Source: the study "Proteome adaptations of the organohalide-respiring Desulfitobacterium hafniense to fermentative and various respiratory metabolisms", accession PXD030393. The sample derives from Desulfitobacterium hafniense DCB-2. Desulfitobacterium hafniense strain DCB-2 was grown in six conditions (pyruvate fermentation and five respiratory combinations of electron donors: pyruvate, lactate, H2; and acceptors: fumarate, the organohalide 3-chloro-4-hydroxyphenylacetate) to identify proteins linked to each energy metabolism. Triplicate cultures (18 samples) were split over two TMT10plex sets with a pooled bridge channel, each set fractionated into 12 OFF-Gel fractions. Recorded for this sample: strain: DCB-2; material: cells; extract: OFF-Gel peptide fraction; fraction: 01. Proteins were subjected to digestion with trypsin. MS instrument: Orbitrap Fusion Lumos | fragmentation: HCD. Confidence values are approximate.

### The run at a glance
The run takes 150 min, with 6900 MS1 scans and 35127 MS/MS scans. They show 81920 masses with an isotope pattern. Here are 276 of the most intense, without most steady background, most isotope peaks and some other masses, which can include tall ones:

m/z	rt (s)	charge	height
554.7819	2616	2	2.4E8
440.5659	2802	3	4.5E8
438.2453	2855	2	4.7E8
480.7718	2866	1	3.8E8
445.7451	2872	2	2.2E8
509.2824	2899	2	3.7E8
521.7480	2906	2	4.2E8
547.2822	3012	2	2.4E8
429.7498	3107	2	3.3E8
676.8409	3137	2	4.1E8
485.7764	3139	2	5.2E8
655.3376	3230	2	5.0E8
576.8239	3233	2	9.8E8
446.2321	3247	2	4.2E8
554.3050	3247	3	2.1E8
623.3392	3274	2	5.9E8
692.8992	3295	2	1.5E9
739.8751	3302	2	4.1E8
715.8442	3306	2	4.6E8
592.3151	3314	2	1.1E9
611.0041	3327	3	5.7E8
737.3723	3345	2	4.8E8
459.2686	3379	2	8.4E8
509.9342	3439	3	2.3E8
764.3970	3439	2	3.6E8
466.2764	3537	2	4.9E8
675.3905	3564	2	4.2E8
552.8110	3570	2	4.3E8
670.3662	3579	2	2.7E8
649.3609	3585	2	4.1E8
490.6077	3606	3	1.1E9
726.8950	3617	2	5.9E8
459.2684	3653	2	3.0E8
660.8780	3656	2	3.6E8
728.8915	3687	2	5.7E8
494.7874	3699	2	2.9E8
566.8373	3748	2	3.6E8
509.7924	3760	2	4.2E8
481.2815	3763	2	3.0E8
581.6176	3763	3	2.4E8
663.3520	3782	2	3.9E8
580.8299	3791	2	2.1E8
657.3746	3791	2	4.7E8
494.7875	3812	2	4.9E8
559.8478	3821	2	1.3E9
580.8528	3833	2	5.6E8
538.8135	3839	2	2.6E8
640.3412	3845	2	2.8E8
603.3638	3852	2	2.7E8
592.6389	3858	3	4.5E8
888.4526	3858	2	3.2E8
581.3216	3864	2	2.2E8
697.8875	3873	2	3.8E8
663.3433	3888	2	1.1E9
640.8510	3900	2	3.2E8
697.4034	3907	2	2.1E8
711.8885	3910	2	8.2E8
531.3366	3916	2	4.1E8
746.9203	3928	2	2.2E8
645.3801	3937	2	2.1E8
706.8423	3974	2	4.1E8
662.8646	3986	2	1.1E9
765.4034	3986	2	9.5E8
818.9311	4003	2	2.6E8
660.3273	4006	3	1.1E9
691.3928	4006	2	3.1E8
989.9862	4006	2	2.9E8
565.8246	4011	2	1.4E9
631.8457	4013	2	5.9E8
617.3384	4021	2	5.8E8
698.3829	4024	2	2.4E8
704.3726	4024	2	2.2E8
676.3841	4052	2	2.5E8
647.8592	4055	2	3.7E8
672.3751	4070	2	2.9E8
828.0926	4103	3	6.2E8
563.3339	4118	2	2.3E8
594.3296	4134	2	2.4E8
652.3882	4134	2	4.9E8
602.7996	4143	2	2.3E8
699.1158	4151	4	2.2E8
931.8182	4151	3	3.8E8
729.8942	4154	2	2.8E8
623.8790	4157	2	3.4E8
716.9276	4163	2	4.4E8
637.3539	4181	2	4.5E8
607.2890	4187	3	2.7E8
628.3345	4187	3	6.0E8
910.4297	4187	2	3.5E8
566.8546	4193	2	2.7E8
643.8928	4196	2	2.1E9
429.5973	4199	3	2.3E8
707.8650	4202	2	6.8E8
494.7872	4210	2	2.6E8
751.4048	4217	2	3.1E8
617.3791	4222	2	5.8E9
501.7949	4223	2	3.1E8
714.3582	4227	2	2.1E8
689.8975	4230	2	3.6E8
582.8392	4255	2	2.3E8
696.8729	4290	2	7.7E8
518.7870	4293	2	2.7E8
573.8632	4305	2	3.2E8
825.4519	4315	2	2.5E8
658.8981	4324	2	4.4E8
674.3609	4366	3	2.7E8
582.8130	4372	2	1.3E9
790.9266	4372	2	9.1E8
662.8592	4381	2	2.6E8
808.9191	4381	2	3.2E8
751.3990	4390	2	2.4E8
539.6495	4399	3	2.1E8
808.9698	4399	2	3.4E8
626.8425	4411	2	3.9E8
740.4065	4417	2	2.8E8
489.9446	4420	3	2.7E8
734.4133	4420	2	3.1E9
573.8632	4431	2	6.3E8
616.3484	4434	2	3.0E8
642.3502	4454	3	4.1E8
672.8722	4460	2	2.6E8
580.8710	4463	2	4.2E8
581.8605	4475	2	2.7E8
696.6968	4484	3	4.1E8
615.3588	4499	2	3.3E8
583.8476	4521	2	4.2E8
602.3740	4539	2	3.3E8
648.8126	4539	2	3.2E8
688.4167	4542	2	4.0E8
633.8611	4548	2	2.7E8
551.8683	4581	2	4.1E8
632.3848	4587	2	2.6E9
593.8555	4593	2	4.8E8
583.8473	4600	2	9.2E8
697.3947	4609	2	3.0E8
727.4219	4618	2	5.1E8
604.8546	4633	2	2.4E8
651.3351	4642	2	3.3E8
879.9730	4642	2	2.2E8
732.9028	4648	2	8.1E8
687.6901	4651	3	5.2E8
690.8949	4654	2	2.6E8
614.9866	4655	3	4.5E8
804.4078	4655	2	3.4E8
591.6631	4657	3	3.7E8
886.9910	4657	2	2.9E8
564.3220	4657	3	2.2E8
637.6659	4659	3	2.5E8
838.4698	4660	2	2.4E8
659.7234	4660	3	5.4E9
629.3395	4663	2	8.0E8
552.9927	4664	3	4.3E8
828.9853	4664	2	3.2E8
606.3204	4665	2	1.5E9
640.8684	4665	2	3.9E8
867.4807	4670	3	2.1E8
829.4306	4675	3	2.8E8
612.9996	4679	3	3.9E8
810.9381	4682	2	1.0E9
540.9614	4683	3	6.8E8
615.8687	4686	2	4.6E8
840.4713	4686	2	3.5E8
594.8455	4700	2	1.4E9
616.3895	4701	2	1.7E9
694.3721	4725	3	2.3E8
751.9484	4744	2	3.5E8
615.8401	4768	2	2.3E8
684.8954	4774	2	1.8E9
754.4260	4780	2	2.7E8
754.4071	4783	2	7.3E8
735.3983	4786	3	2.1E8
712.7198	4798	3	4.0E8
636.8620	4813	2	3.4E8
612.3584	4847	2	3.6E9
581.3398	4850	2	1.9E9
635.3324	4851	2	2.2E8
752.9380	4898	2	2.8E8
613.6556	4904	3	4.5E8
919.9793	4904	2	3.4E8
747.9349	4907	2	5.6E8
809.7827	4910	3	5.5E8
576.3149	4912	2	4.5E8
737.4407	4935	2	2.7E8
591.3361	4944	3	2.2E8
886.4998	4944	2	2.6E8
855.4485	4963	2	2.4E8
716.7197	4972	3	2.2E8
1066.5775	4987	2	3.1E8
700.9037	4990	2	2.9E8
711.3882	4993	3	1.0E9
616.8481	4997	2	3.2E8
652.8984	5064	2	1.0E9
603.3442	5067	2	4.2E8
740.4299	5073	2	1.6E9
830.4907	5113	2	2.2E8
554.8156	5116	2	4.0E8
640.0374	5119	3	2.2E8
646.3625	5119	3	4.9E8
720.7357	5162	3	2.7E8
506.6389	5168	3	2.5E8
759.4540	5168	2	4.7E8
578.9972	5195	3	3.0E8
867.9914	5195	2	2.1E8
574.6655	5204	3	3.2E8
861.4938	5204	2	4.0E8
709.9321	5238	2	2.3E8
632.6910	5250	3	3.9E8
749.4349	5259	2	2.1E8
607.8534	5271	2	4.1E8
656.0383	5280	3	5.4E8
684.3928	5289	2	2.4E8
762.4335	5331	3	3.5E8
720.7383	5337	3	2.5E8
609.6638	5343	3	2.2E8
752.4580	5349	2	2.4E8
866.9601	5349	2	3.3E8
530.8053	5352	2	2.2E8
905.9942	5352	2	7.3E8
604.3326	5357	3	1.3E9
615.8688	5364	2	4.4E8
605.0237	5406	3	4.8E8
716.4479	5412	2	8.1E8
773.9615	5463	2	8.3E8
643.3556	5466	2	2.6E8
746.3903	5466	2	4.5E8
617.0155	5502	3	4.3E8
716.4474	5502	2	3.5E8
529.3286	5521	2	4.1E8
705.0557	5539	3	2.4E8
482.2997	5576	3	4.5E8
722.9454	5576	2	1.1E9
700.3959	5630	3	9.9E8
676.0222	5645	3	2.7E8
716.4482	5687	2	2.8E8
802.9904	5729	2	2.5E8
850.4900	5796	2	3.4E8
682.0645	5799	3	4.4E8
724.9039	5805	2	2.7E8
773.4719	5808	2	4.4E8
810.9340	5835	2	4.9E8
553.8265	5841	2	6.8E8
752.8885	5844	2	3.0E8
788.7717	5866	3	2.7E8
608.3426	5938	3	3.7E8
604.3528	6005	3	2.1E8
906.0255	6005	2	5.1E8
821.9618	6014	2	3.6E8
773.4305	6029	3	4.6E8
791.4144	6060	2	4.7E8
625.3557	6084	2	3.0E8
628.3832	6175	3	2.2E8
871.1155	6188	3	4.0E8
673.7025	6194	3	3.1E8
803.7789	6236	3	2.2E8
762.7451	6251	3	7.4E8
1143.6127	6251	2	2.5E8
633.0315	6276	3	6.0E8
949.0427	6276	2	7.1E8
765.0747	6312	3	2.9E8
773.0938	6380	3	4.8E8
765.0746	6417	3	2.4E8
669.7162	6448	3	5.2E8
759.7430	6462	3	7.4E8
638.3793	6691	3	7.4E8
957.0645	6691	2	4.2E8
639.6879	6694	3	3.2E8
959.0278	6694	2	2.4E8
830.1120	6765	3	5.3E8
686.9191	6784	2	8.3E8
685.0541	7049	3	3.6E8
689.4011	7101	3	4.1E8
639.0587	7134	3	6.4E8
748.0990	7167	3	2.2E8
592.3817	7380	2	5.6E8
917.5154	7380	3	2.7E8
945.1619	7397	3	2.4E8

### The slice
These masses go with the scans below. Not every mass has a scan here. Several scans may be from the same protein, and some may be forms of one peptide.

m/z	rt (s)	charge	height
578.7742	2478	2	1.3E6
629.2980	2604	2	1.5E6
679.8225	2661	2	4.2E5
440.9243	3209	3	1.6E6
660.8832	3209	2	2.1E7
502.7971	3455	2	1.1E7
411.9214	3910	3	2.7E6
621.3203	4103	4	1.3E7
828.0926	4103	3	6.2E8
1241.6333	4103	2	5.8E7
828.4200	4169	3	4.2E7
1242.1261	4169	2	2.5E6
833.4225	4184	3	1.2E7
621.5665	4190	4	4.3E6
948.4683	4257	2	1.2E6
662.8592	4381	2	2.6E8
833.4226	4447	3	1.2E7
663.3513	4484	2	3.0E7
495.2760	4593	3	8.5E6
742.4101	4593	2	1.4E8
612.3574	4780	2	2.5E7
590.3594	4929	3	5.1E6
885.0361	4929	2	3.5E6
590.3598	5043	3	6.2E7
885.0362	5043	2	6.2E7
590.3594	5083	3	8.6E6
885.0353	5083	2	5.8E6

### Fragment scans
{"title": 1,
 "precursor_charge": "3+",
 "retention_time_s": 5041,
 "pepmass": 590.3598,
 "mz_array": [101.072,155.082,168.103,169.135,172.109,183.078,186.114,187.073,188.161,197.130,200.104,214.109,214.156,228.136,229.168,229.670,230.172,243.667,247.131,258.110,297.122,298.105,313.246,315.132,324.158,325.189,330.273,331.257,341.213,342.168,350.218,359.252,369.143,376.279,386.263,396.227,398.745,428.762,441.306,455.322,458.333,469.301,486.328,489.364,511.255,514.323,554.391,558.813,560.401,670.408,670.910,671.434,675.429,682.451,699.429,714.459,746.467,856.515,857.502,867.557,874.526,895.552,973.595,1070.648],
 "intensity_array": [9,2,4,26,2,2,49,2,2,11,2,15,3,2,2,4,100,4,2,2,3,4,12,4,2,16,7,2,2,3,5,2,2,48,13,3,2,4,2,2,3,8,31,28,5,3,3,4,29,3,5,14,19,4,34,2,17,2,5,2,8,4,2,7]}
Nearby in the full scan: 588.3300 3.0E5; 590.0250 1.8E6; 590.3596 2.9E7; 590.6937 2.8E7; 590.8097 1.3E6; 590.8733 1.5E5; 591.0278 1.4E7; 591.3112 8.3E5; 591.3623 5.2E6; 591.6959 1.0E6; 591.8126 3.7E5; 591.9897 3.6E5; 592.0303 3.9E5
Interpretation: [TMT6plex]-IQK[Succinyl]PVQADALK[TMT6plex] [85%] / none of these [15%]
Peak identities:
- 101.072: immonium Q
- 230.172: intact tag
- 258.110: internal ADA
- 315.132: internal QAD
- 325.189: internal PVQ
- 341.213: b3-H2O(2+)
- 350.218: b3(2+)
- 359.252: y1-NH3
- 376.279: y1
- 396.227: internal PVQA
- 398.745: b4(2+)
- 428.762: y6-H2O(2+)
- 489.364: y2
- 511.255: internal PVQAD
- 560.401: y3
- 671.434: a3
- 675.429: y4
- 699.429: b3
- 746.467: y5
- 856.515: y6-H2O
- 857.502: y6-NH3
- 867.557: a5
- 874.526: y6
- 895.552: b5
- 973.595: y7
- 1070.648: y8

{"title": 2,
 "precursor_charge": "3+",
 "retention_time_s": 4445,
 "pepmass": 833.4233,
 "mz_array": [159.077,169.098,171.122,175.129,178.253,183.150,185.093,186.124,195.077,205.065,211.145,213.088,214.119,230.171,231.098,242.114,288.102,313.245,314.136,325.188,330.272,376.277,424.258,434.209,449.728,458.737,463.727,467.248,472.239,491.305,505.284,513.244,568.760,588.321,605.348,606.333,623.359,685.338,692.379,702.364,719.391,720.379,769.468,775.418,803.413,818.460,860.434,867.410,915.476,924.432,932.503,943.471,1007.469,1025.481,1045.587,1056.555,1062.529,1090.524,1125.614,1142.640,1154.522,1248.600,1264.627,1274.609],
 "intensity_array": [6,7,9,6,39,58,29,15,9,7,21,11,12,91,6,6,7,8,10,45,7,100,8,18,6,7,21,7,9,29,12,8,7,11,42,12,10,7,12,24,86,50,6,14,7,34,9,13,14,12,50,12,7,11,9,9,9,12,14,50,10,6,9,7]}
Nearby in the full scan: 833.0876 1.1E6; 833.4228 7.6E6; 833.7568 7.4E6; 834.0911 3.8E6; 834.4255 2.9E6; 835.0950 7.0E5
Interpretation: [TMT6plex]-TGTTNM[Dioxidation]GTETTPINVNNDK[TMT6plex] [85%] / none of these [15%]
Peak identities:
- 159.077: internal GT
- 183.150: internal PI-CO
- 186.124: internal NV-CO
- 211.145: internal PI
- 213.088: internal TE-H2O
- 214.119: internal NV
- 230.171: intact tag
- 231.098: internal TE
- 325.188: internal PIN
- 376.277: y1
- 424.258: internal PINV
- 491.305: y2
- 588.321: y3-NH3
- 605.348: y3
- 702.364: y4-NH3
- 719.391: y4
- 818.460: y5
- 867.410: b6
- 915.476: y6-NH3
- 924.432: b7
- 932.503: y6
- 1007.469: b8-H2O
- 1025.481: b8
- 1045.587: y7
- 1125.614: y8-NH3
- 1142.640: y8
- 1154.522: b9

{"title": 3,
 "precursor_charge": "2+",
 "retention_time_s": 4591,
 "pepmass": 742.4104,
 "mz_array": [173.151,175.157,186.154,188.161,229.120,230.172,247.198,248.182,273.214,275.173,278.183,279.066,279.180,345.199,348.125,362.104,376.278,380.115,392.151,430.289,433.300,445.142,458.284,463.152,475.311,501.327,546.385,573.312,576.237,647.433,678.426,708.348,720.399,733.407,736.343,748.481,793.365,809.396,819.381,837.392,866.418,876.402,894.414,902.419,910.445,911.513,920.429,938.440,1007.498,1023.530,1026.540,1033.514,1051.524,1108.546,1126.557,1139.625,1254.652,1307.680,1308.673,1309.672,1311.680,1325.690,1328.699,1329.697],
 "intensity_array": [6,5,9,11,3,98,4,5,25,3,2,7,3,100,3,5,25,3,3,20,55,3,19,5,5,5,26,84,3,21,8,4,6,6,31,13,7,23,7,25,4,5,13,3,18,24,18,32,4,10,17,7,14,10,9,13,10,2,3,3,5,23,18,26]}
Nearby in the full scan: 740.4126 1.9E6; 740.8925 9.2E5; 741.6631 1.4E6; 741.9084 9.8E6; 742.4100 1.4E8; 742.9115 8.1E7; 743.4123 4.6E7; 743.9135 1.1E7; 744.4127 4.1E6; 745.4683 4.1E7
Interpretation: [TMT6plex]-DIDM[Dioxidation]TTLGK[TMT6plex] [90%]
Peak identities:
- 229.120: internal ID
- 230.172: intact tag
- 279.066: internal DM[Dioxidation]
- 345.199: b1
- 362.104: internal DM[Dioxidation]T-H2O
- 376.278: y1
- 380.115: internal DM[Dioxidation]T
- 392.151: internal IDM[Dioxidation]
- 430.289: a2
- 433.300: y2
- 458.284: b2
- 546.385: y3
- 573.312: b3
- 647.433: y4
- 708.348: a4
- 733.407: p-H2O(2+)
- 736.343: b4
- 748.481: y5
- 809.396: a5
- 819.381: b5-H2O
- 837.392: b5
- 910.445: a6
- 911.513: y6
- 920.429: b6-H2O
- 938.440: b6
- 1023.530: a7
- 1026.540: y7
- 1033.514: b7-H2O
- 1051.524: b7
- 1108.546: b8
- 1139.625: y8

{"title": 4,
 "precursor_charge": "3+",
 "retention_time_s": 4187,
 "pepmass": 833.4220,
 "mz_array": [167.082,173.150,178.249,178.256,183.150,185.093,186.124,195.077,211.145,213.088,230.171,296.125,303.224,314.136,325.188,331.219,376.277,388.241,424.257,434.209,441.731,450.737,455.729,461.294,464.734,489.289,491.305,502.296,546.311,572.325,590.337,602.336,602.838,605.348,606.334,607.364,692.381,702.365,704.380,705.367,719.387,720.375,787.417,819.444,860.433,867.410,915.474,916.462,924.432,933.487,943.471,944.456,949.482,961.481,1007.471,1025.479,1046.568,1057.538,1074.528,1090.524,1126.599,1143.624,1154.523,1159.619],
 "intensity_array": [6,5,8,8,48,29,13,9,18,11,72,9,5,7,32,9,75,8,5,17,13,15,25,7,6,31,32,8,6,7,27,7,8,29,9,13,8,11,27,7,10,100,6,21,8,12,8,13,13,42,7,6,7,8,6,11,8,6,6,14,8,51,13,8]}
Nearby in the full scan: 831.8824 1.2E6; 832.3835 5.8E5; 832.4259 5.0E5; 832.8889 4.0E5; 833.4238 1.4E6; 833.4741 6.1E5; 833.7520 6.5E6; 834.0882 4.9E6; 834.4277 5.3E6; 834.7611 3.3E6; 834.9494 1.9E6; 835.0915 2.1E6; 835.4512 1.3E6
The same precursor as scan 2, but 4 min earlier. The peaks in common include that scan's b6, b7, b8, b9, y1, y2, y3 and y4.
Interpretation: [TMT6plex]-TGTTNM[Dioxidation]GTETTPINVNNDK[TMT6plex] [90%]
Peak identities:
- 230.171: intact tag
- 303.224: a1
- 325.188: internal PIN
- 331.219: b1
- 376.277: y1
- 388.241: b2
- 424.257: internal PINV
- 461.294: a3
- 489.289: b3
- 491.305: y2
- 572.325: b4-H2O
- 590.337: b4
- 605.348: y3
- 702.365: y4-NH3
- 704.380: b5
- 719.387: y4
- 867.410: b6
- 915.474: y6-NH3
- 924.432: b7
- 1007.471: b8-H2O
- 1025.479: b8
- 1154.523: b9

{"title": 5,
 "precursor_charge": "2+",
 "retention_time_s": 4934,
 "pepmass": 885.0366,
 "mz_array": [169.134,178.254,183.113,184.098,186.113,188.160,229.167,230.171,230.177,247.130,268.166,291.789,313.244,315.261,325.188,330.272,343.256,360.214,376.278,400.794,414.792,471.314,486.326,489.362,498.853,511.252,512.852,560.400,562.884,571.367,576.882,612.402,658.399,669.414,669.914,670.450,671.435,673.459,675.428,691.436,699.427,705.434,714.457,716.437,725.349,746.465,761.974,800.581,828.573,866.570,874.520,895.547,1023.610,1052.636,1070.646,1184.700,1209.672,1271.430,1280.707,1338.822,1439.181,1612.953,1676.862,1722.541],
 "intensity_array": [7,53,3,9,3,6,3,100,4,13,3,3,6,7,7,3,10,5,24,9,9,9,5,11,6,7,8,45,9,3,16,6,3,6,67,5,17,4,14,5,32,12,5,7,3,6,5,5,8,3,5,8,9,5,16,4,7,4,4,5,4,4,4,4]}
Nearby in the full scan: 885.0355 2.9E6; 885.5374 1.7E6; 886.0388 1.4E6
Same neutral mass as scan 1, in a different charge state, but 2 min earlier. Recurring here: scan 1's b5, y1, y2, y3, y4, y5, y6 and y8.
Interpretation: [TMT6plex]-IQK[Succinyl]PVQADALK[TMT6plex] [90%]
Peak identities:
- 230.171: intact tag
- 315.261: a1
- 325.188: internal PVQ
- 343.256: b1
- 376.278: y1
- 471.314: b2
- 489.362: y2
- 511.252: internal PVQAD
- 560.400: y3
- 658.399: y4-NH3
- 671.435: a3
- 675.428: y4
- 699.427: b3
- 746.465: y5
- 874.520: y6
- 895.547: b5
- 1023.610: b6
- 1052.636: y8-H2O
- 1070.646: y8
- 1209.672: b8
- 1280.707: b9

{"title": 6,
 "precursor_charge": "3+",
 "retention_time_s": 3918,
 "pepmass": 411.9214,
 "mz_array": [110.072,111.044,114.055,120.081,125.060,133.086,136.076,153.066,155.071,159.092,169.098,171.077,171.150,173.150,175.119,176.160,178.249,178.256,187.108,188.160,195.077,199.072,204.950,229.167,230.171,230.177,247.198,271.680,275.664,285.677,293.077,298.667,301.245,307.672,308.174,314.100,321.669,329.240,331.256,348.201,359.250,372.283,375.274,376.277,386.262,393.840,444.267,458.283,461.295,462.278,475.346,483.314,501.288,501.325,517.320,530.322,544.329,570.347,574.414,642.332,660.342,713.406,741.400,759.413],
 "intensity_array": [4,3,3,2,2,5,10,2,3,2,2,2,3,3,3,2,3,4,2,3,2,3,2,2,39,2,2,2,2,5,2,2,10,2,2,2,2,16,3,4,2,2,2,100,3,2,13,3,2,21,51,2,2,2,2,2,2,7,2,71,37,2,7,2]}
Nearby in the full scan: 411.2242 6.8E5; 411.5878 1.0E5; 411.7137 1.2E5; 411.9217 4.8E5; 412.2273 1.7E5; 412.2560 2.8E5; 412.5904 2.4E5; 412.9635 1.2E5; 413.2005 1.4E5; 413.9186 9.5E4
Interpretation: [TMT6plex]-VDTDVVK[TMT6plex] [95%]
Peak identities:
- 230.171: intact tag
- 301.245: a1
- 329.240: b1
- 359.250: y1-NH3
- 376.277: y1
- 444.267: b2
- 475.346: y2
- 517.320: a3
- 574.414: y3
- 642.332: b4-H2O
- 660.342: b4
- 741.400: b5-H2O
- 759.413: b5

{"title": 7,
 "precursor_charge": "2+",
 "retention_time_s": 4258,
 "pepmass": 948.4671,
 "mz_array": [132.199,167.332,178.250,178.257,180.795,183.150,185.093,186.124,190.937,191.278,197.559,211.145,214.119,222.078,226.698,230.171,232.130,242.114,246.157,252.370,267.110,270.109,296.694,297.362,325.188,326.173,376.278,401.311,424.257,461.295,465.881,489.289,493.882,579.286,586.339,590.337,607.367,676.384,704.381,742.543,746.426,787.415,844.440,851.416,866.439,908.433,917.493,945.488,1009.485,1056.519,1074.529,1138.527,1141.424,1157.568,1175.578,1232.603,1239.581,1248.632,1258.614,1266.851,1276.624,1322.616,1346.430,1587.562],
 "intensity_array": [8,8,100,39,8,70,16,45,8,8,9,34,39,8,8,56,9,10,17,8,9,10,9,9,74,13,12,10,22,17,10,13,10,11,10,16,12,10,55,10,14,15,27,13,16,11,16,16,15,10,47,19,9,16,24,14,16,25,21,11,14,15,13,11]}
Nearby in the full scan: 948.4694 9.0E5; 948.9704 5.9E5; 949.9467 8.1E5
Against scan 4, the neutral mass is about 602.32 Da lighter. The peaks in common include that scan's b3, b4 and b5.
Interpretation: [TMT6plex]-TGTTNM[Oxidation]GTETTPINVN [99%]
Peak identities:
- 214.119: y2-H2O
- 230.171: intact tag
- 232.130: y2
- 461.295: a3
- 489.289: b3
- 590.337: b4
- 676.384: a5
- 704.381: b5
- 787.415: b6-CH4SO
- 844.440: b7-CH4SO
- 851.416: b6
- 908.433: b7
- 945.488: b8-CH4SO
- 1009.485: b8
- 1074.529: b9-CH4SO
- 1138.527: b9
- 1175.578: b10-CH4SO
- 1239.581: b10
- 1276.624: b11-CH4SO
- 1322.616: b11-H2O

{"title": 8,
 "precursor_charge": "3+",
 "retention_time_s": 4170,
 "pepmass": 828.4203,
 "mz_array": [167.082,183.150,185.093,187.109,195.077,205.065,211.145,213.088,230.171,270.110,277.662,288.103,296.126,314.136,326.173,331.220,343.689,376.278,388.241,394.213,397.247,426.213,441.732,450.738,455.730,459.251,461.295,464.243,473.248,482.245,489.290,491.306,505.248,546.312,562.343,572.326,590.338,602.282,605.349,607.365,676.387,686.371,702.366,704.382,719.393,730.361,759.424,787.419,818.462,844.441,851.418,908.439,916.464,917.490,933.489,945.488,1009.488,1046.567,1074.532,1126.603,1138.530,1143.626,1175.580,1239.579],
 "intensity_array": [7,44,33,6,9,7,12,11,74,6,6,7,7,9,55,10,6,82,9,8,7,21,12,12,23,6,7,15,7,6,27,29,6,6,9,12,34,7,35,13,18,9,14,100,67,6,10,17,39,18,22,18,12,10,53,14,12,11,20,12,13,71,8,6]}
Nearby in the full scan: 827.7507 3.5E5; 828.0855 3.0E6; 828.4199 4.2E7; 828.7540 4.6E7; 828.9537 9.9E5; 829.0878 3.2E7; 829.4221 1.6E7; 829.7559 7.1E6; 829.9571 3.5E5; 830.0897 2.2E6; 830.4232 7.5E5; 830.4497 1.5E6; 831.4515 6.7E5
Against scan 7, this peptide measures about 587.32 Da heavier. The peaks in common include scan 7's b3, b4, b5, b6, b7, b8, b9 and b10.
Interpretation: [TMT6plex]-TGTTNM[Oxidation]GTETTPIN[Deamidated]VNNDK[TMT6plex] [99%]
Peak identities:
- 183.150: internal PI-CO
- 205.065: internal M[Oxidation]G
- 211.145: internal PI
- 230.171: intact tag
- 326.173: internal PIN[Deamidated]
- 331.220: b1
- 376.278: y1
- 388.241: b2
- 461.295: a3
- 489.290: b3
- 491.306: y2
- 562.343: a4
- 572.326: b4-H2O
- 590.338: b4
- 605.349: y3
- 676.387: a5
- 686.371: b5-H2O
- 702.366: y4-NH3
- 704.382: b5
- 719.393: y4
- 787.419: b6-CH4SO
- 818.462: y5
- 844.441: b7-CH4SO
- 851.418: b6
- 908.439: b7
- 916.464: y6-NH3
- 933.489: y6
- 945.488: b8-CH4SO
- 1009.488: b8
- 1046.567: y7
- 1074.532: b9-CH4SO
- 1126.603: y8-NH3
- 1138.530: b9
- 1143.626: y8
- 1175.580: b10-CH4SO
- 1239.579: b10

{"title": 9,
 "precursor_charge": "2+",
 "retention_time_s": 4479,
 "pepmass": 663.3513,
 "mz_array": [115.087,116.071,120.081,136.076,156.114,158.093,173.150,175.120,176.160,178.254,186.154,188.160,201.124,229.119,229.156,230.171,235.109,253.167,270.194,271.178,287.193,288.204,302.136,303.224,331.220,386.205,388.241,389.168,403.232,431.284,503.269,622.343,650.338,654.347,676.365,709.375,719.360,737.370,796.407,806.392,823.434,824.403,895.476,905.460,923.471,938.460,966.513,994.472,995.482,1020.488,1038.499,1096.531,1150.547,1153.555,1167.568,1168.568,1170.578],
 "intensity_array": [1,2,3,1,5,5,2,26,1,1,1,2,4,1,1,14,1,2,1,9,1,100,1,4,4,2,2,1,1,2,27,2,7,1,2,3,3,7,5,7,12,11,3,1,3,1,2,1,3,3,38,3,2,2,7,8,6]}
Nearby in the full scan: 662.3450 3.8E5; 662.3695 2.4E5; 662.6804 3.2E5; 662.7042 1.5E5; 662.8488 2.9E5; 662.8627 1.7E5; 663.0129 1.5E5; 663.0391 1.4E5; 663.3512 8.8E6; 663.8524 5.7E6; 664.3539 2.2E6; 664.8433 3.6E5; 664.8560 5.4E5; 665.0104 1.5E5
Interpretation: [TMT6plex]-TGDFSSVN[Deamidated]IR [99%]
Peak identities:
- 120.081: immonium F
- 158.093: y1-NH3
- 175.120: y1
- 201.124: internal N[Deamidated]I-CO
- 229.119: internal N[Deamidated]I
- 230.171: intact tag
- 235.109: internal FS
- 270.194: y2-H2O
- 271.178: y2-NH3
- 288.204: y2
- 302.136: internal SVN[Deamidated]
- 303.224: a1
- 331.220: b1
- 386.205: y3-NH3
- 388.241: b2
- 389.168: internal SSVN[Deamidated]
- 403.232: y3
- 503.269: b3
- 622.343: a4
- 650.338: b4
- 654.347: p-H2O(2+)
- 676.365: y6
- 709.375: a5
- 719.360: b5-H2O
- 737.370: b5
- 796.407: a6
- 806.392: b6-H2O
- 823.434: y7
- 824.403: b6
- 895.476: a7
- 905.460: b7-H2O
- 923.471: b7
- 938.460: y8
- 995.482: y9
- 1020.488: b8-H2O
- 1038.499: b8

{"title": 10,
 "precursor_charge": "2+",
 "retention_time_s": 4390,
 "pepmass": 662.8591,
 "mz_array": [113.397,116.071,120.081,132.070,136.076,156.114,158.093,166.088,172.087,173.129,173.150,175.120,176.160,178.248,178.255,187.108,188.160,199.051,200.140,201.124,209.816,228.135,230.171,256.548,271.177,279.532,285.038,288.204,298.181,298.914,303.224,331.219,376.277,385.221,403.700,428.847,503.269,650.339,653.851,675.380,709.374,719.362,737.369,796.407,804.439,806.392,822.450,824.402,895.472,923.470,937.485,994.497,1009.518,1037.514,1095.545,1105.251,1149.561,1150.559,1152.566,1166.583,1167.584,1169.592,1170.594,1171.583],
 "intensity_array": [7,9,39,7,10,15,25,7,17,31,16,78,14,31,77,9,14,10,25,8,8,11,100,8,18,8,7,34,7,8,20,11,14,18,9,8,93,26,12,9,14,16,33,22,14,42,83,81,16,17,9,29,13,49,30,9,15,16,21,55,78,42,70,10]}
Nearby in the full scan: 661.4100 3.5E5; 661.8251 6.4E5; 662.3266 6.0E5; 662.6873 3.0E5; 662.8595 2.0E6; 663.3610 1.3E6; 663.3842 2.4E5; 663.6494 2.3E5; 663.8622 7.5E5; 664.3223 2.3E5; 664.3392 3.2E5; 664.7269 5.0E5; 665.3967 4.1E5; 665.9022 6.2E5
Relative to scan 9, the neutral mass is about 0.98 Da lighter. Shared peaks include scan 9's b1, b3, b4, b5, b6, b7, y1 and y2. Moved by the same mass: scan 9's b8 to 1037.514, y6 to 675.380, y7 to 822.450, y8 to 937.485, y9 to 994.497.
Interpretation: [TMT6plex]-TGDFSSVNIR [99%]
Peak identities:
- 120.081: immonium F
- 158.093: y1-NH3
- 175.120: y1
- 187.108: internal SV
- 200.140: internal NI-CO
- 228.135: internal NI
- 230.171: intact tag
- 271.177: y2-NH3
- 288.204: y2
- 303.224: a1
- 331.219: b1
- 385.221: y3-NH3
- 503.269: b3
- 650.339: b4
- 653.851: p-H2O(2+)
- 675.380: y6
- 709.374: a5
- 719.362: b5-H2O
- 737.369: b5
- 796.407: a6
- 804.439: y7-H2O
- 806.392: b6-H2O
- 822.450: y7
- 824.402: b6
- 895.472: a7
- 923.470: b7
- 937.485: y8
- 994.497: y9
- 1009.518: a8
- 1037.514: b8

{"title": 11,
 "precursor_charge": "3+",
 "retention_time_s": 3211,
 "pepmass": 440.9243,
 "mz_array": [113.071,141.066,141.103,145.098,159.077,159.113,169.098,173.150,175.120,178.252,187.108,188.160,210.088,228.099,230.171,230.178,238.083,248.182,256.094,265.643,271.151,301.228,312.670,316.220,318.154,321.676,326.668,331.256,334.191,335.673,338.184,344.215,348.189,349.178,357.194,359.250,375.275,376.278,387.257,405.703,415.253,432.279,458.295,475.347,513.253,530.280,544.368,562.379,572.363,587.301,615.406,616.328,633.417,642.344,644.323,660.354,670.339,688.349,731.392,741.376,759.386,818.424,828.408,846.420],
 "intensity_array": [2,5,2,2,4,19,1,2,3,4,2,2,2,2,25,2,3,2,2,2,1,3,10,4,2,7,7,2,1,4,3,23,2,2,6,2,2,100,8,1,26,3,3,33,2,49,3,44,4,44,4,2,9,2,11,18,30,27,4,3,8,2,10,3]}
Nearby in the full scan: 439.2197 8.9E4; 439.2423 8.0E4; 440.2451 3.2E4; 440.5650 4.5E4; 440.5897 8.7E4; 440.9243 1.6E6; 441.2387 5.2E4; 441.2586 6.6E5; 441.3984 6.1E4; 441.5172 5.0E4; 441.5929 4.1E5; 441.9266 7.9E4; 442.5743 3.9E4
Interpretation: [TMT6plex]-NADGTASVK[TMT6plex] [99%]
Peak identities:
- 141.066: internal GT-H2O
- 159.077: internal GT
- 159.113: internal SV-CO
- 169.098: internal SV-H2O
- 187.108: internal SV
- 230.171: intact tag
- 316.220: a1
- 344.215: b1
- 359.250: y1-NH3
- 376.278: y1
- 387.257: a2
- 415.253: b2
- 475.347: y2
- 513.253: b3-NH3
- 530.280: b3
- 544.368: y3-H2O
- 562.379: y3
- 587.301: b4
- 615.406: y4-H2O
- 633.417: y4
- 660.354: a5
- 670.339: b5-H2O
- 688.349: b5
- 731.392: a6
- 741.376: b6-H2O
- 759.386: b6
- 818.424: a7
- 828.408: b7-H2O
- 846.420: b7

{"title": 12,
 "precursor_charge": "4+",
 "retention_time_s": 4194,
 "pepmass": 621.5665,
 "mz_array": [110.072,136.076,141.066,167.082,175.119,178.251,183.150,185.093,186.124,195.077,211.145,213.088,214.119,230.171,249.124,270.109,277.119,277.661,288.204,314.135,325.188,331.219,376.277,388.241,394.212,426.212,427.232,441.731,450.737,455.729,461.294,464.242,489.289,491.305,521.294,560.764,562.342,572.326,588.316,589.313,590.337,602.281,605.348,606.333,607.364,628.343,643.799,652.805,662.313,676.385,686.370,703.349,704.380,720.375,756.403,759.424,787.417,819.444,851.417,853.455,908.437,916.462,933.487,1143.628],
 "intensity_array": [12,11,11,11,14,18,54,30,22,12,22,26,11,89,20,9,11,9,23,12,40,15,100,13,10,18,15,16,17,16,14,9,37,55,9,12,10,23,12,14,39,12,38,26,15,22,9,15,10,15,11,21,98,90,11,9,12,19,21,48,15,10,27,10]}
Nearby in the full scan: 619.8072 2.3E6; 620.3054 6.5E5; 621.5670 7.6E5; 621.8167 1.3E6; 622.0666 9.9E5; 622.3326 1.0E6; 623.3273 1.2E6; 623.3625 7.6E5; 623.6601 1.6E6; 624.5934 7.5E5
Same neutral mass as scan 8, in a different charge state and at about the same time. A modification may sit on another residue here, which would move the fragments between the two sites. Recurring here: that scan's b5, b6, b7, y1, y2, y3, y6 and y8.
Interpretation: [TMT6plex]-TGTTNM[Oxidation]GTETTPINVN[Deamidated]NDK[TMT6plex] [60%] / [TMT6plex]-TGTTNM[Oxidation]GTETTPINVNN[Deamidated]DK[TMT6plex] [35%]
Peak identities, assuming the first:
- 183.150: internal PI-CO
- 186.124: internal NV-CO
- 211.145: internal PI
- 214.119: internal NV
- 230.171: intact tag
- 325.188: internal PIN
- 331.219: b1
- 376.277: y1
- 388.241: b2
- 461.294: a3
- 489.289: b3
- 491.305: y2
- 562.342: a4
- 572.326: b4-H2O
- 588.316: y3-NH3
- 590.337: b4
- 605.348: y3
- 676.385: a5
- 686.370: b5-H2O
- 703.349: y4-NH3
- 704.380: b5
- 720.375: y4
- 787.417: b6-CH4SO
- 819.444: y5
- 851.417: b6
- 908.437: b7
- 916.462: y6-NH3
- 933.487: y6
- 1143.628: y8

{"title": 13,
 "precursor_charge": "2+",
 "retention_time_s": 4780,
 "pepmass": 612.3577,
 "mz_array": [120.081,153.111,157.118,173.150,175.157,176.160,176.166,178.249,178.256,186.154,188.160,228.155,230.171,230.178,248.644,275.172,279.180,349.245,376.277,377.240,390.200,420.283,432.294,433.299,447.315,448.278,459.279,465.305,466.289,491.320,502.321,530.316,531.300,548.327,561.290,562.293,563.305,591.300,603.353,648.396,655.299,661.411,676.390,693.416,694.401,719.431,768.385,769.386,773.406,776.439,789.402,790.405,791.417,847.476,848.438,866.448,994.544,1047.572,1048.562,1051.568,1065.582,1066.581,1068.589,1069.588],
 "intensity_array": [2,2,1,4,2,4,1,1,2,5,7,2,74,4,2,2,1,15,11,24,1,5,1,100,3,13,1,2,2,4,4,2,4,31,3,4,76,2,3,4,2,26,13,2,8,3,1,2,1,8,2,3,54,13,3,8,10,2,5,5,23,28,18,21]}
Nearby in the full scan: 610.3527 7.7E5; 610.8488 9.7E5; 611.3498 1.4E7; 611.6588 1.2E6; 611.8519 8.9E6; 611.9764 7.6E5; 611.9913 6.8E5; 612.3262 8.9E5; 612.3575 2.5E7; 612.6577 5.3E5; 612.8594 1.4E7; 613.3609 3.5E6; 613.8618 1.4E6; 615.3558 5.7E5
Interpretation: [TMT6plex]-FADLDGK[TMT6plex] [99%]
Peak identities:
- 120.081: immonium F
- 230.171: intact tag
- 349.245: a1
- 376.277: y1
- 377.240: b1
- 420.283: a2
- 433.299: y2
- 448.278: b2
- 530.316: y3-H2O
- 531.300: y3-NH3
- 548.327: y3
- 563.305: b3
- 603.353: p-H2O(2+)
- 648.396: a4
- 661.411: y4
- 676.390: b4
- 773.406: b5-H2O
- 776.439: y5
- 791.417: b5
- 847.476: y6
- 848.438: b6

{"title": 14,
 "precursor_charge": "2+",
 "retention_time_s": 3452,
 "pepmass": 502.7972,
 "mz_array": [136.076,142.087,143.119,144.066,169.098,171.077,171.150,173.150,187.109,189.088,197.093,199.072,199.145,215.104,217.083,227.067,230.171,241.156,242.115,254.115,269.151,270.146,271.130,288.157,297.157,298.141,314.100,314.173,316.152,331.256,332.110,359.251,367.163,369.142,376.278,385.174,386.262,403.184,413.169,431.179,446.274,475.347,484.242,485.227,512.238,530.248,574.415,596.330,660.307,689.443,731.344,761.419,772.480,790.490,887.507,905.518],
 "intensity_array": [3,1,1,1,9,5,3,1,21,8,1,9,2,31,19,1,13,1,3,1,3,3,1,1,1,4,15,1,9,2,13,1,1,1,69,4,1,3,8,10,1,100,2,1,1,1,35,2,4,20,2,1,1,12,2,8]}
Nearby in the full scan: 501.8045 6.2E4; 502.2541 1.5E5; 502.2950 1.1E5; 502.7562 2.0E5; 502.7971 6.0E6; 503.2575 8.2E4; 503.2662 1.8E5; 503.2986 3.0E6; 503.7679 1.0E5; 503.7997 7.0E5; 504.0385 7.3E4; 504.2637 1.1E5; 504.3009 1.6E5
Compared with scan 6, this peptide measures about 229.16 Da lighter. Shared peaks include that scan's y1, y2 and y3. Shifted by that mass: scan 6's b2 to 215.104, b4 to 431.179, b5 to 530.248.
Interpretation: VDTDVVK[TMT6plex] [99%]
Peak identities:
- 171.150: internal VV-CO
- 187.109: a2
- 189.088: internal DT-CO
- 197.093: b2-H2O
- 199.072: internal DT-H2O
- 199.145: internal VV
- 215.104: b2
- 217.083: internal DT
- 230.171: intact tag
- 288.157: a3
- 298.141: b3-H2O
- 314.100: internal DTD-H2O
- 314.173: internal DVV
- 316.152: b3
- 332.110: internal DTD
- 359.251: y1-NH3
- 376.278: y1
- 403.184: a4
- 413.169: b4-H2O
- 431.179: b4
- 475.347: y2
- 512.238: b5-H2O
- 530.248: b5
- 574.415: y3
- 689.443: y4
- 772.480: y5-H2O
- 790.490: y5
- 887.507: y6-H2O
- 905.518: y6

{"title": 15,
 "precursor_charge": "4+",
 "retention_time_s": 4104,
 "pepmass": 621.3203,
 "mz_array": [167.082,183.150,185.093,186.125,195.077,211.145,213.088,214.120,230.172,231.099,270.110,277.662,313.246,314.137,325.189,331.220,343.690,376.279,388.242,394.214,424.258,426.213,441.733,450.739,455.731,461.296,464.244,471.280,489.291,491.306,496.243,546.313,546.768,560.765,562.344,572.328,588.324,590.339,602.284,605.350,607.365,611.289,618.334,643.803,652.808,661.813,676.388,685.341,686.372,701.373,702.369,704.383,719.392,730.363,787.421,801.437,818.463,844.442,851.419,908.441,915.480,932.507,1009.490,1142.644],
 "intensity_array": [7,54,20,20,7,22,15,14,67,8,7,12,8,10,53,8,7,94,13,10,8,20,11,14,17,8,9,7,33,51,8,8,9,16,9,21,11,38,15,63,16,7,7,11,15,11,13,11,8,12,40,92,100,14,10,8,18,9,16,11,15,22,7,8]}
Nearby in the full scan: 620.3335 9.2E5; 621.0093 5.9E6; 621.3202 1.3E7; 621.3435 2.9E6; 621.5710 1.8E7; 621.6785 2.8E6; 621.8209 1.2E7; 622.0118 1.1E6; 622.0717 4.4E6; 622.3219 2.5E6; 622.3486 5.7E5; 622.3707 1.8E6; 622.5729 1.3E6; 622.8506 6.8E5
Against scan 8, the neutral mass is about 0.99 Da lighter. Recurring here: scan 8's b6, b7, b8, y1, y2, y3, y4 and y5. Shifted by that mass: that scan's y6 to 932.507, y8 to 1142.644.
Interpretation: [TMT6plex]-TGTTNM[Oxidation]GTETTPINVNNDK[TMT6plex] [99%]
Peak identities:
- 183.150: internal PI-CO
- 186.125: internal NV-CO
- 211.145: internal PI
- 213.088: internal TE-H2O
- 214.120: internal NV
- 230.172: intact tag
- 231.099: internal TE
- 325.189: internal PIN
- 331.220: b1
- 376.279: y1
- 388.242: b2
- 424.258: internal PINV
- 461.296: a3
- 471.280: b3-H2O
- 489.291: b3
- 491.306: y2
- 562.344: a4
- 572.328: b4-H2O
- 588.324: y3-NH3
- 590.339: b4
- 605.350: y3
- 676.388: a5
- 686.372: b5-H2O
- 702.369: y4-NH3
- 704.383: b5
- 719.392: y4
- 787.421: b6-CH4SO
- 801.437: y5-NH3
- 818.463: y5
- 844.442: b7-CH4SO
- 851.419: b6
- 908.441: b7
- 915.480: y6-NH3
- 932.507: y6
- 1009.490: b8
- 1142.644: y8

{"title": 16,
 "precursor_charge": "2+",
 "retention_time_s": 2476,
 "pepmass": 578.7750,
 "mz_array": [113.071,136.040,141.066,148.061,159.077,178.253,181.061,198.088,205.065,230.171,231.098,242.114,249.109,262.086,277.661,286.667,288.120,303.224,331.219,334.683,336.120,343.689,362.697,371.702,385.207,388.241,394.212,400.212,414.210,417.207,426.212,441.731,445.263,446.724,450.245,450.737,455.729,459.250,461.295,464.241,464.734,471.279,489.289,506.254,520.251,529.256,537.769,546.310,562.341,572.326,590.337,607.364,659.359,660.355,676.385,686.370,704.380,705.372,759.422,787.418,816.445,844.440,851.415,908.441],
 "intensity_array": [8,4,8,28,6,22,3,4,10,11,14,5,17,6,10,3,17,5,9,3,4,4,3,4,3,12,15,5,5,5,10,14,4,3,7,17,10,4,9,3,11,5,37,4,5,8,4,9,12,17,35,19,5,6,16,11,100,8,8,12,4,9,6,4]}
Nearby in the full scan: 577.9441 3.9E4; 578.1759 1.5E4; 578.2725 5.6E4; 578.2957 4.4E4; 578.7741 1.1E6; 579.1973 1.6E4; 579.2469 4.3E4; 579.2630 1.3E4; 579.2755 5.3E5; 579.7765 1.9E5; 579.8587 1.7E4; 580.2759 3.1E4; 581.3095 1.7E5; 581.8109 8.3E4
Relative to scan 7, this peptide measures about 739.38 Da lighter. Shared peaks include that scan's b3, b4, b5, b6 and b7.
Interpretation: [TMT6plex]-TGTTNM[Oxidation]GTE [99%]
Peak identities:
- 141.066: internal GT-H2O
- 148.061: y1
- 159.077: internal GT
- 205.065: internal M[Oxidation]G
- 230.171: intact tag
- 231.098: y2-H2O
- 249.109: y2
- 262.086: internal NM[Oxidation]
- 288.120: y3-H2O
- 303.224: a1
- 331.219: b1
- 388.241: b2
- 461.295: a3
- 471.279: b3-H2O
- 489.289: b3
- 562.341: a4
- 572.326: b4-H2O
- 590.337: b4
- 676.385: a5
- 686.370: b5-H2O
- 704.380: b5
- 787.418: b6-CH4SO
- 844.440: b7-CH4SO
- 851.415: b6
- 908.441: b7

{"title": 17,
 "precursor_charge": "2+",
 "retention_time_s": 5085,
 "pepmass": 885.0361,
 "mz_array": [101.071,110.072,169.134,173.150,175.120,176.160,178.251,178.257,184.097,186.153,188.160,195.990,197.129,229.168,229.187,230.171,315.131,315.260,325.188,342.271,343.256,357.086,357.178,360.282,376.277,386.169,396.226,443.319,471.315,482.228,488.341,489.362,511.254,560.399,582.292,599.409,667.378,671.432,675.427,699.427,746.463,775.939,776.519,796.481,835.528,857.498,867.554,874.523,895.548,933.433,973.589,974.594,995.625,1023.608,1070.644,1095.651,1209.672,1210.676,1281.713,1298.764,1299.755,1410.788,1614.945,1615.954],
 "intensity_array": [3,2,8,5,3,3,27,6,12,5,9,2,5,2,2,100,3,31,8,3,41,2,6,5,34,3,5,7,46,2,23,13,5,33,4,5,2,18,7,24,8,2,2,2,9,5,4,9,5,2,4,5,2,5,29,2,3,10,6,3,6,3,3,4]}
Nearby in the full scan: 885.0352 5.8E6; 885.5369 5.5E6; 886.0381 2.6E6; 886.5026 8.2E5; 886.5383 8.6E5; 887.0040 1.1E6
The same neutral mass as scan 1, at another charge. Recurring here: that scan's y1, y2, y3, y4, y5, y6, y7 and y8.
Interpretation: [TMT6plex]-IQK[Succinyl]PVQADALK[TMT6plex] [90%]
Peak identities:
- 101.071: immonium Q
- 169.134: internal PV-CO
- 197.129: internal PV
- 230.171: intact tag
- 315.131: internal QAD
- 315.260: a1
- 325.188: internal PVQ
- 343.256: b1
- 357.178: internal QK[Succinyl]
- 376.277: y1
- 386.169: internal QADA
- 396.226: internal PVQA
- 443.319: a2
- 471.315: b2
- 489.362: y2
- 511.254: internal PVQAD
- 560.399: y3
- 582.292: internal PVQADA
- 671.432: a3
- 675.427: y4
- 699.427: b3
- 746.463: y5
- 796.481: b4
- 857.498: y6-NH3
- 867.554: a5
- 874.523: y6
- 895.548: b5
- 973.589: y7
- 974.594: y7 M+1
- 1023.608: b6
- 1070.644: y8
- 1209.672: b8
- 1298.764: y9

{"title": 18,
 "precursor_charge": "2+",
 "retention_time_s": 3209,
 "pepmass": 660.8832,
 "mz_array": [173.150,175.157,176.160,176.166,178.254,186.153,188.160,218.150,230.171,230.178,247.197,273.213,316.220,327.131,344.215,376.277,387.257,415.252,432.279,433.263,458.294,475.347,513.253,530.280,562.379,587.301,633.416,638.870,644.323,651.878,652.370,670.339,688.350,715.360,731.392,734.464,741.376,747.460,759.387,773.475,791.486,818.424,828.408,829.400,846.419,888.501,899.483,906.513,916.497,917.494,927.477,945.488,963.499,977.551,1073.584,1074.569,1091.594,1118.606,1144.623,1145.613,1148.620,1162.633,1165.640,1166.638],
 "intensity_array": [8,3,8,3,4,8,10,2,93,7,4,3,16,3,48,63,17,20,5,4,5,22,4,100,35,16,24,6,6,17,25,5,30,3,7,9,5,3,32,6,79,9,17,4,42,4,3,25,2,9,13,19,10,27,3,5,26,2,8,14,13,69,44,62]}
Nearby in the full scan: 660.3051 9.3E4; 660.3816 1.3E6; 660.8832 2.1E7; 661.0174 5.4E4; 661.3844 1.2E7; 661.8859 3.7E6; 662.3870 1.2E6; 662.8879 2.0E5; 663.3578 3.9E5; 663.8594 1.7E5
Same neutral mass as scan 11, in a different charge state and at about the same time. Shared peaks include scan 11's b4, b5, b6, b7, y1, y2, y3 and y4.
Interpretation: [TMT6plex]-NADGTASVK[TMT6plex] [99%]
Peak identities:
- 230.171: intact tag
- 316.220: a1
- 344.215: b1
- 376.277: y1
- 387.257: a2
- 415.252: b2
- 475.347: y2
- 513.253: b3-NH3
- 530.280: b3
- 562.379: y3
- 587.301: b4
- 633.416: y4
- 651.878: p-H2O(2+)
- 652.370: p-NH3(2+)
- 670.339: b5-H2O
- 688.350: b5
- 731.392: a6
- 734.464: y5
- 741.376: b6-H2O
- 759.387: b6
- 773.475: y6-H2O
- 791.486: y6
- 818.424: a7
- 828.408: b7-H2O
- 829.400: b7-NH3
- 846.419: b7
- 888.501: y7-H2O
- 906.513: y7
- 917.494: a8
- 927.477: b8-H2O
- 945.488: b8
- 977.551: y8

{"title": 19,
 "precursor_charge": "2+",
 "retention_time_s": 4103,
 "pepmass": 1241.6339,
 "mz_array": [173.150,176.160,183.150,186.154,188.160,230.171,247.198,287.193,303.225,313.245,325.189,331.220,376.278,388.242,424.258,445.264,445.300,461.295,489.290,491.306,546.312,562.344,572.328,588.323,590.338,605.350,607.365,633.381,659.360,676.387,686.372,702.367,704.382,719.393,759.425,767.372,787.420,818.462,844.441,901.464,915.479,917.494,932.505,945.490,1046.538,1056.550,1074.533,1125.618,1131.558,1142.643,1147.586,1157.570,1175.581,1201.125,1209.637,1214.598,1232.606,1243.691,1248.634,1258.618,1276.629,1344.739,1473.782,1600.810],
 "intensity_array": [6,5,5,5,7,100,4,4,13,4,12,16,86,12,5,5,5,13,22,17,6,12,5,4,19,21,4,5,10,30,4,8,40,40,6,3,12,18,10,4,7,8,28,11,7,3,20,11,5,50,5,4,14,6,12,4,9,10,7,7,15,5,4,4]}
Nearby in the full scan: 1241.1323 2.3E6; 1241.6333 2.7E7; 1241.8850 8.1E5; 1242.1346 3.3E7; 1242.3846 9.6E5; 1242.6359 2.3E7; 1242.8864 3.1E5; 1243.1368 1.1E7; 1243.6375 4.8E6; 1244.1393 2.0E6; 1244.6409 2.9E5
The same neutral mass as scan 15, in a different charge state and at about the same time. Recurring here: scan 15's b5, y1, y2, y3, y4, y5, y6 and y8.
Interpretation: [TMT6plex]-TGTTNM[Oxidation]GTETTPINVNNDK[TMT6plex] [99%]
Peak identities:
- 230.171: intact tag
- 303.225: a1
- 325.189: internal PIN
- 331.220: b1
- 376.278: y1
- 388.242: b2
- 424.258: internal PINV
- 461.295: a3
- 489.290: b3
- 491.306: y2
- 562.344: a4
- 572.328: b4-H2O
- 588.323: y3-NH3
- 590.338: b4
- 605.350: y3
- 676.387: a5
- 686.372: b5-H2O
- 702.367: y4-NH3
- 704.382: b5
- 719.393: y4
- 787.420: b6-CH4SO
- 818.462: y5
- 844.441: b7-CH4SO
- 915.479: y6-NH3
- 932.505: y6
- 945.490: b8-CH4SO
- 1074.533: b9-CH4SO
- 1125.618: y8-NH3
- 1142.643: y8
- 1175.581: b10-CH4SO
- 1209.637: p-CH4SO(2+)
- 1243.691: y9
- 1276.629: b11-CH4SO
- 1344.739: y10
- 1473.782: y11
- 1600.810: b14-CH4SO

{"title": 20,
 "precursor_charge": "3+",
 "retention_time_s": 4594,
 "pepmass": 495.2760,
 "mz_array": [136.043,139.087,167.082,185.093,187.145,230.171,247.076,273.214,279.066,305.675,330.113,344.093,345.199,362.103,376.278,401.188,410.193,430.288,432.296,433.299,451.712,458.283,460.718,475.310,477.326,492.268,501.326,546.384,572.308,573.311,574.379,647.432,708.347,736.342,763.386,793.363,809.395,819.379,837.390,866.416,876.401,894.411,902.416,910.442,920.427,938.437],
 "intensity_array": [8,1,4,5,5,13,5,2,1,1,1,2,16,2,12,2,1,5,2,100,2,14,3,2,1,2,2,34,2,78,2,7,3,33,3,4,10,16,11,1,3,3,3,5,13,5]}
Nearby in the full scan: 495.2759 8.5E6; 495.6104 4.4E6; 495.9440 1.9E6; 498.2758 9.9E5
Same neutral mass as scan 3, at another charge and at about the same time. Recurring here: that scan's b3, b4, b5, b6, y1, y2, y3 and y4.
Interpretation: [TMT6plex]-DIDM[Dioxidation]TTLGK[TMT6plex] [90%]
Peak identities:
- 230.171: intact tag
- 279.066: internal DM[Dioxidation]
- 345.199: b1
- 376.278: y1
- 430.288: a2
- 433.299: y2
- 458.283: b2
- 546.384: y3
- 573.311: b3
- 647.432: y4
- 708.347: a4
- 736.342: b4
- 809.395: a5
- 819.379: b5-H2O
- 837.390: b5
- 910.442: a6
- 920.427: b6-H2O
- 938.437: b6

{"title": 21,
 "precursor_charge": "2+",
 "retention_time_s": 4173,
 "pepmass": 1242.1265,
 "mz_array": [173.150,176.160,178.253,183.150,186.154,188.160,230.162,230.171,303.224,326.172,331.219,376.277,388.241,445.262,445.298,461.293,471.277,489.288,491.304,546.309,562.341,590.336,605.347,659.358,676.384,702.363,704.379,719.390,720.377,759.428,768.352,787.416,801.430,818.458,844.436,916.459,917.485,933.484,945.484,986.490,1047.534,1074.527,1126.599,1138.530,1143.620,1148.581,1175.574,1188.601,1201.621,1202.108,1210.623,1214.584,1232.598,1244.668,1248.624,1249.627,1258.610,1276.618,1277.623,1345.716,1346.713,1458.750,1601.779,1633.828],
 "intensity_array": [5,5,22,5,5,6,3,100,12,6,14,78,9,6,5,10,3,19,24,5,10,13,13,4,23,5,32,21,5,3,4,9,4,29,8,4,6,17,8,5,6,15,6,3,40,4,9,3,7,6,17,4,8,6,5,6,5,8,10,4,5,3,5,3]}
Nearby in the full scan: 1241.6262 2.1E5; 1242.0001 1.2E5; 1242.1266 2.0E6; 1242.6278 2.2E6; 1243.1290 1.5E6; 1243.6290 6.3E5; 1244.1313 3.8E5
Same neutral mass as scan 8, in a different charge state and at about the same time. Shared peaks include scan 8's b9, y1, y2, y3, y4, y5, y6 and y8.
Interpretation: [TMT6plex]-TGTTNM[Oxidation]GTETTPIN[Deamidated]VNNDK[TMT6plex] [98%]
Peak identities:
- 230.171: intact tag
- 303.224: a1
- 326.172: internal PIN[Deamidated]
- 331.219: b1
- 376.277: y1
- 388.241: b2
- 461.293: a3
- 471.277: b3-H2O
- 489.288: b3
- 491.304: y2
- 562.341: a4
- 590.336: b4
- 605.347: y3
- 676.384: a5
- 702.363: y4-NH3
- 704.379: b5
- 719.390: y4
- 787.416: b6-CH4SO
- 801.430: y5-NH3
- 818.458: y5
- 844.436: b7-CH4SO
- 916.459: y6-NH3
- 933.484: y6
- 945.484: b8-CH4SO
- 1074.527: b9-CH4SO
- 1126.599: y8-NH3
- 1138.530: b9
- 1143.620: y8
- 1175.574: b10-CH4SO
- 1244.668: y9
- 1276.618: b11-CH4SO
- 1277.623: b11-CH4SO M+1
- 1345.716: y10
- 1346.713: y10 M+1
- 1601.779: b14-CH4SO

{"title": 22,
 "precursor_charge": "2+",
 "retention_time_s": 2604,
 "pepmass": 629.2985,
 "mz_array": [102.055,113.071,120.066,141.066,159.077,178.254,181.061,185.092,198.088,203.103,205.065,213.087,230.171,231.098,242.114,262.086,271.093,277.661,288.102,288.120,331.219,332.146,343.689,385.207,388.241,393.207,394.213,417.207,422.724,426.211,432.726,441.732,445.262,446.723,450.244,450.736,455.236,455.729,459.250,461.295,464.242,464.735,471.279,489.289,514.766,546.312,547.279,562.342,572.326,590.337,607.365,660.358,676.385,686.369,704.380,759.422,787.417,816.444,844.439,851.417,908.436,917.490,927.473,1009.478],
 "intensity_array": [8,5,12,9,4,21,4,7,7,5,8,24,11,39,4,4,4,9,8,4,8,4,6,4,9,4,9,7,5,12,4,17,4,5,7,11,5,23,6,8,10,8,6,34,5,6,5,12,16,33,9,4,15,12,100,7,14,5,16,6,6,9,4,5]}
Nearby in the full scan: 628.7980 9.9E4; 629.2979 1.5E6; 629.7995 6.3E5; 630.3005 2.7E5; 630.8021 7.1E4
Against scan 16, the neutral mass is about 101.05 Da heavier. Shared peaks include that scan's b1, b2, b3, b4, b5, b6 and b7.
Interpretation: [TMT6plex]-TGTTNM[Oxidation]GTET [99%]
Peak identities:
- 102.055: y1-H2O
- 120.066: y1
- 141.066: internal GT-H2O
- 159.077: internal GT
- 185.092: internal TT-H2O
- 203.103: internal TT
- 205.065: internal M[Oxidation]G
- 230.171: intact tag
- 231.098: y2-H2O
- 262.086: internal NM[Oxidation]
- 288.120: internal GTE
- 331.219: b1
- 332.146: y3-H2O
- 388.241: b2
- 461.295: a3
- 471.279: b3-H2O
- 489.289: b3
- 562.342: a4
- 572.326: b4-H2O
- 590.337: b4
- 676.385: a5
- 686.369: b5-H2O
- 704.380: b5
- 787.417: b6-CH4SO
- 844.439: b7-CH4SO
- 851.417: b6
- 908.436: b7
- 1009.478: b8

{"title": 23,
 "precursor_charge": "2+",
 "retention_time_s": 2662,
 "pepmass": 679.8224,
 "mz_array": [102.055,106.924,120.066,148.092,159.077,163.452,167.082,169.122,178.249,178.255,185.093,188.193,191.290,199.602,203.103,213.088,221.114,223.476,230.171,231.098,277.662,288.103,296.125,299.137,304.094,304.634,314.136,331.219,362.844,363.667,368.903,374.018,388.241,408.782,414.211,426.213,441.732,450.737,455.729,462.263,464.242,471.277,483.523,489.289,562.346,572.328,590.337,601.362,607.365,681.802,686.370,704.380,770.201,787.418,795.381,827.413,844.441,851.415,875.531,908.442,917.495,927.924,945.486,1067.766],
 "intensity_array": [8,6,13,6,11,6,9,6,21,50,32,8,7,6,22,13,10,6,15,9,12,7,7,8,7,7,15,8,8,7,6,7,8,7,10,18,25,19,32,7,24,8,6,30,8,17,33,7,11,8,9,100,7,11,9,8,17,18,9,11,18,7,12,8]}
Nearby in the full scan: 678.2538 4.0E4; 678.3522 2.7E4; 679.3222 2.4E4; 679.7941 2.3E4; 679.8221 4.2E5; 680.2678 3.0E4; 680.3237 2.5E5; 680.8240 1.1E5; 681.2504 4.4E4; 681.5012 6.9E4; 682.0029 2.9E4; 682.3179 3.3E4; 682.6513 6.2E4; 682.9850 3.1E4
Compared with scan 22, the neutral mass is about 101.05 Da heavier. Recurring here: that scan's b1, b2, b3, b4, b5, b6, b7 and y1.
Interpretation: [TMT6plex]-TGTTNM[Oxidation]GTETT [99%]
Peak identities:
- 102.055: y1-H2O
- 120.066: y1
- 203.103: y2-H2O
- 221.114: y2
- 230.171: intact tag
- 331.219: b1
- 388.241: b2
- 471.277: b3-H2O
- 489.289: b3
- 562.346: a4
- 572.328: b4-H2O
- 590.337: b4
- 686.370: b5-H2O
- 704.380: b5
- 787.418: b6-CH4SO
- 844.441: b7-CH4SO
- 851.415: b6
- 908.442: b7
- 945.486: b8-CH4SO

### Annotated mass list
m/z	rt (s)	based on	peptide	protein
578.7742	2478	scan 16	[TMT6plex]-TGTTNM[Oxidation]GTE	Putative cell wall binding repeat 2-containing protein (B8FWI6)
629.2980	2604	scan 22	[TMT6plex]-TGTTNM[Oxidation]GTET	Putative cell wall binding repeat 2-containing protein (B8FWI6)
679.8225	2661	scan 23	[TMT6plex]-TGTTNM[Oxidation]GTETT	Putative cell wall binding repeat 2-containing protein (B8FWI6)
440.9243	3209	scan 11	[TMT6plex]-NADGTASVK[TMT6plex]	Putative cell wall binding repeat 2-containing protein (B8FWI6)
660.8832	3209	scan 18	[TMT6plex]-NADGTASVK[TMT6plex]	Putative cell wall binding repeat 2-containing protein (B8FWI6)
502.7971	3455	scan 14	VDTDVVK[TMT6plex]	Putative cell wall binding repeat 2-containing protein (B8FWI6)
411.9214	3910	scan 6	[TMT6plex]-VDTDVVK[TMT6plex]	Putative cell wall binding repeat 2-containing protein (B8FWI6)
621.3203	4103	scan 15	[TMT6plex]-TGTTNM[Oxidation]GTETTPINVNNDK[TMT6plex]	Putative cell wall binding repeat 2-containing protein (B8FWI6)
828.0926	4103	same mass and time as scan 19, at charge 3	[TMT6plex]-TGTTNM[Oxidation]GTETTPINVNNDK[TMT6plex]	Putative cell wall binding repeat 2-containing protein (B8FWI6)
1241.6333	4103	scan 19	[TMT6plex]-TGTTNM[Oxidation]GTETTPINVNNDK[TMT6plex]	Putative cell wall binding repeat 2-containing protein (B8FWI6)
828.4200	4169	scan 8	[TMT6plex]-TGTTNM[Oxidation]GTETTPIN[Deamidated]VNNDK[TMT6plex]	Putative cell wall binding repeat 2-containing protein (B8FWI6)
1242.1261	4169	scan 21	[TMT6plex]-TGTTNM[Oxidation]GTETTPIN[Deamidated]VNNDK[TMT6plex]	Putative cell wall binding repeat 2-containing protein (B8FWI6)
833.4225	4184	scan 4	[TMT6plex]-TGTTNM[Dioxidation]GTETTPINVNNDK[TMT6plex]	Putative cell wall binding repeat 2-containing protein (B8FWI6)
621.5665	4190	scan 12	[TMT6plex]-TGTTNM[Oxidation]GTETTPINVN[Deamidated]NDK[TMT6plex] (site uncertain)	Putative cell wall binding repeat 2-containing protein (B8FWI6)
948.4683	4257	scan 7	[TMT6plex]-TGTTNM[Oxidation]GTETTPINVN	Putative cell wall binding repeat 2-containing protein (B8FWI6)
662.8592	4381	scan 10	[TMT6plex]-TGDFSSVNIR	Putative cell wall binding repeat 2-containing protein (B8FWI6)
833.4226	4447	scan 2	[TMT6plex]-TGTTNM[Dioxidation]GTETTPINVNNDK[TMT6plex]	Putative cell wall binding repeat 2-containing protein (B8FWI6)
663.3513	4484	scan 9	[TMT6plex]-TGDFSSVN[Deamidated]IR	Putative cell wall binding repeat 2-containing protein (B8FWI6)
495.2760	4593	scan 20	[TMT6plex]-DIDM[Dioxidation]TTLGK[TMT6plex]	Putative cell wall binding repeat 2-containing protein (B8FWI6)
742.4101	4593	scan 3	[TMT6plex]-DIDM[Dioxidation]TTLGK[TMT6plex]	Putative cell wall binding repeat 2-containing protein (B8FWI6)
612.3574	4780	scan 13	[TMT6plex]-FADLDGK[TMT6plex]	Putative cell wall binding repeat 2-containing protein (B8FWI6)
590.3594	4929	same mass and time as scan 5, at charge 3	[TMT6plex]-IQK[Succinyl]PVQADALK[TMT6plex]	Putative cell wall binding repeat 2-containing protein (B8FWI6)
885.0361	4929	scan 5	[TMT6plex]-IQK[Succinyl]PVQADALK[TMT6plex]	Putative cell wall binding repeat 2-containing protein (B8FWI6)
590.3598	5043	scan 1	[TMT6plex]-IQK[Succinyl]PVQADALK[TMT6plex]	Putative cell wall binding repeat 2-containing protein (B8FWI6)
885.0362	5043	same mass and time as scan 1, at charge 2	[TMT6plex]-IQK[Succinyl]PVQADALK[TMT6plex]	Putative cell wall binding repeat 2-containing protein (B8FWI6)
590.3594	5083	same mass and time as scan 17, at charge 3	[TMT6plex]-IQK[Succinyl]PVQADALK[TMT6plex]	Putative cell wall binding repeat 2-containing protein (B8FWI6)
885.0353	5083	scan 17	[TMT6plex]-IQK[Succinyl]PVQADALK[TMT6plex]	Putative cell wall binding repeat 2-containing protein (B8FWI6)

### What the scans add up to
- Scans 1, 2, 3, 4, 5, 6, 7, 8, 9, 10, 11, 12, 13, 14, 15, 16, 17, 18, 19, 20, 21, 22 and 23: 11 peptides of Putative cell wall binding repeat 2-containing protein (Dhaf_4483, B8FWI6). These scans cover residues 661-667, 680-688, 712-739, 780-788 and 819-837 of its 1135 residues.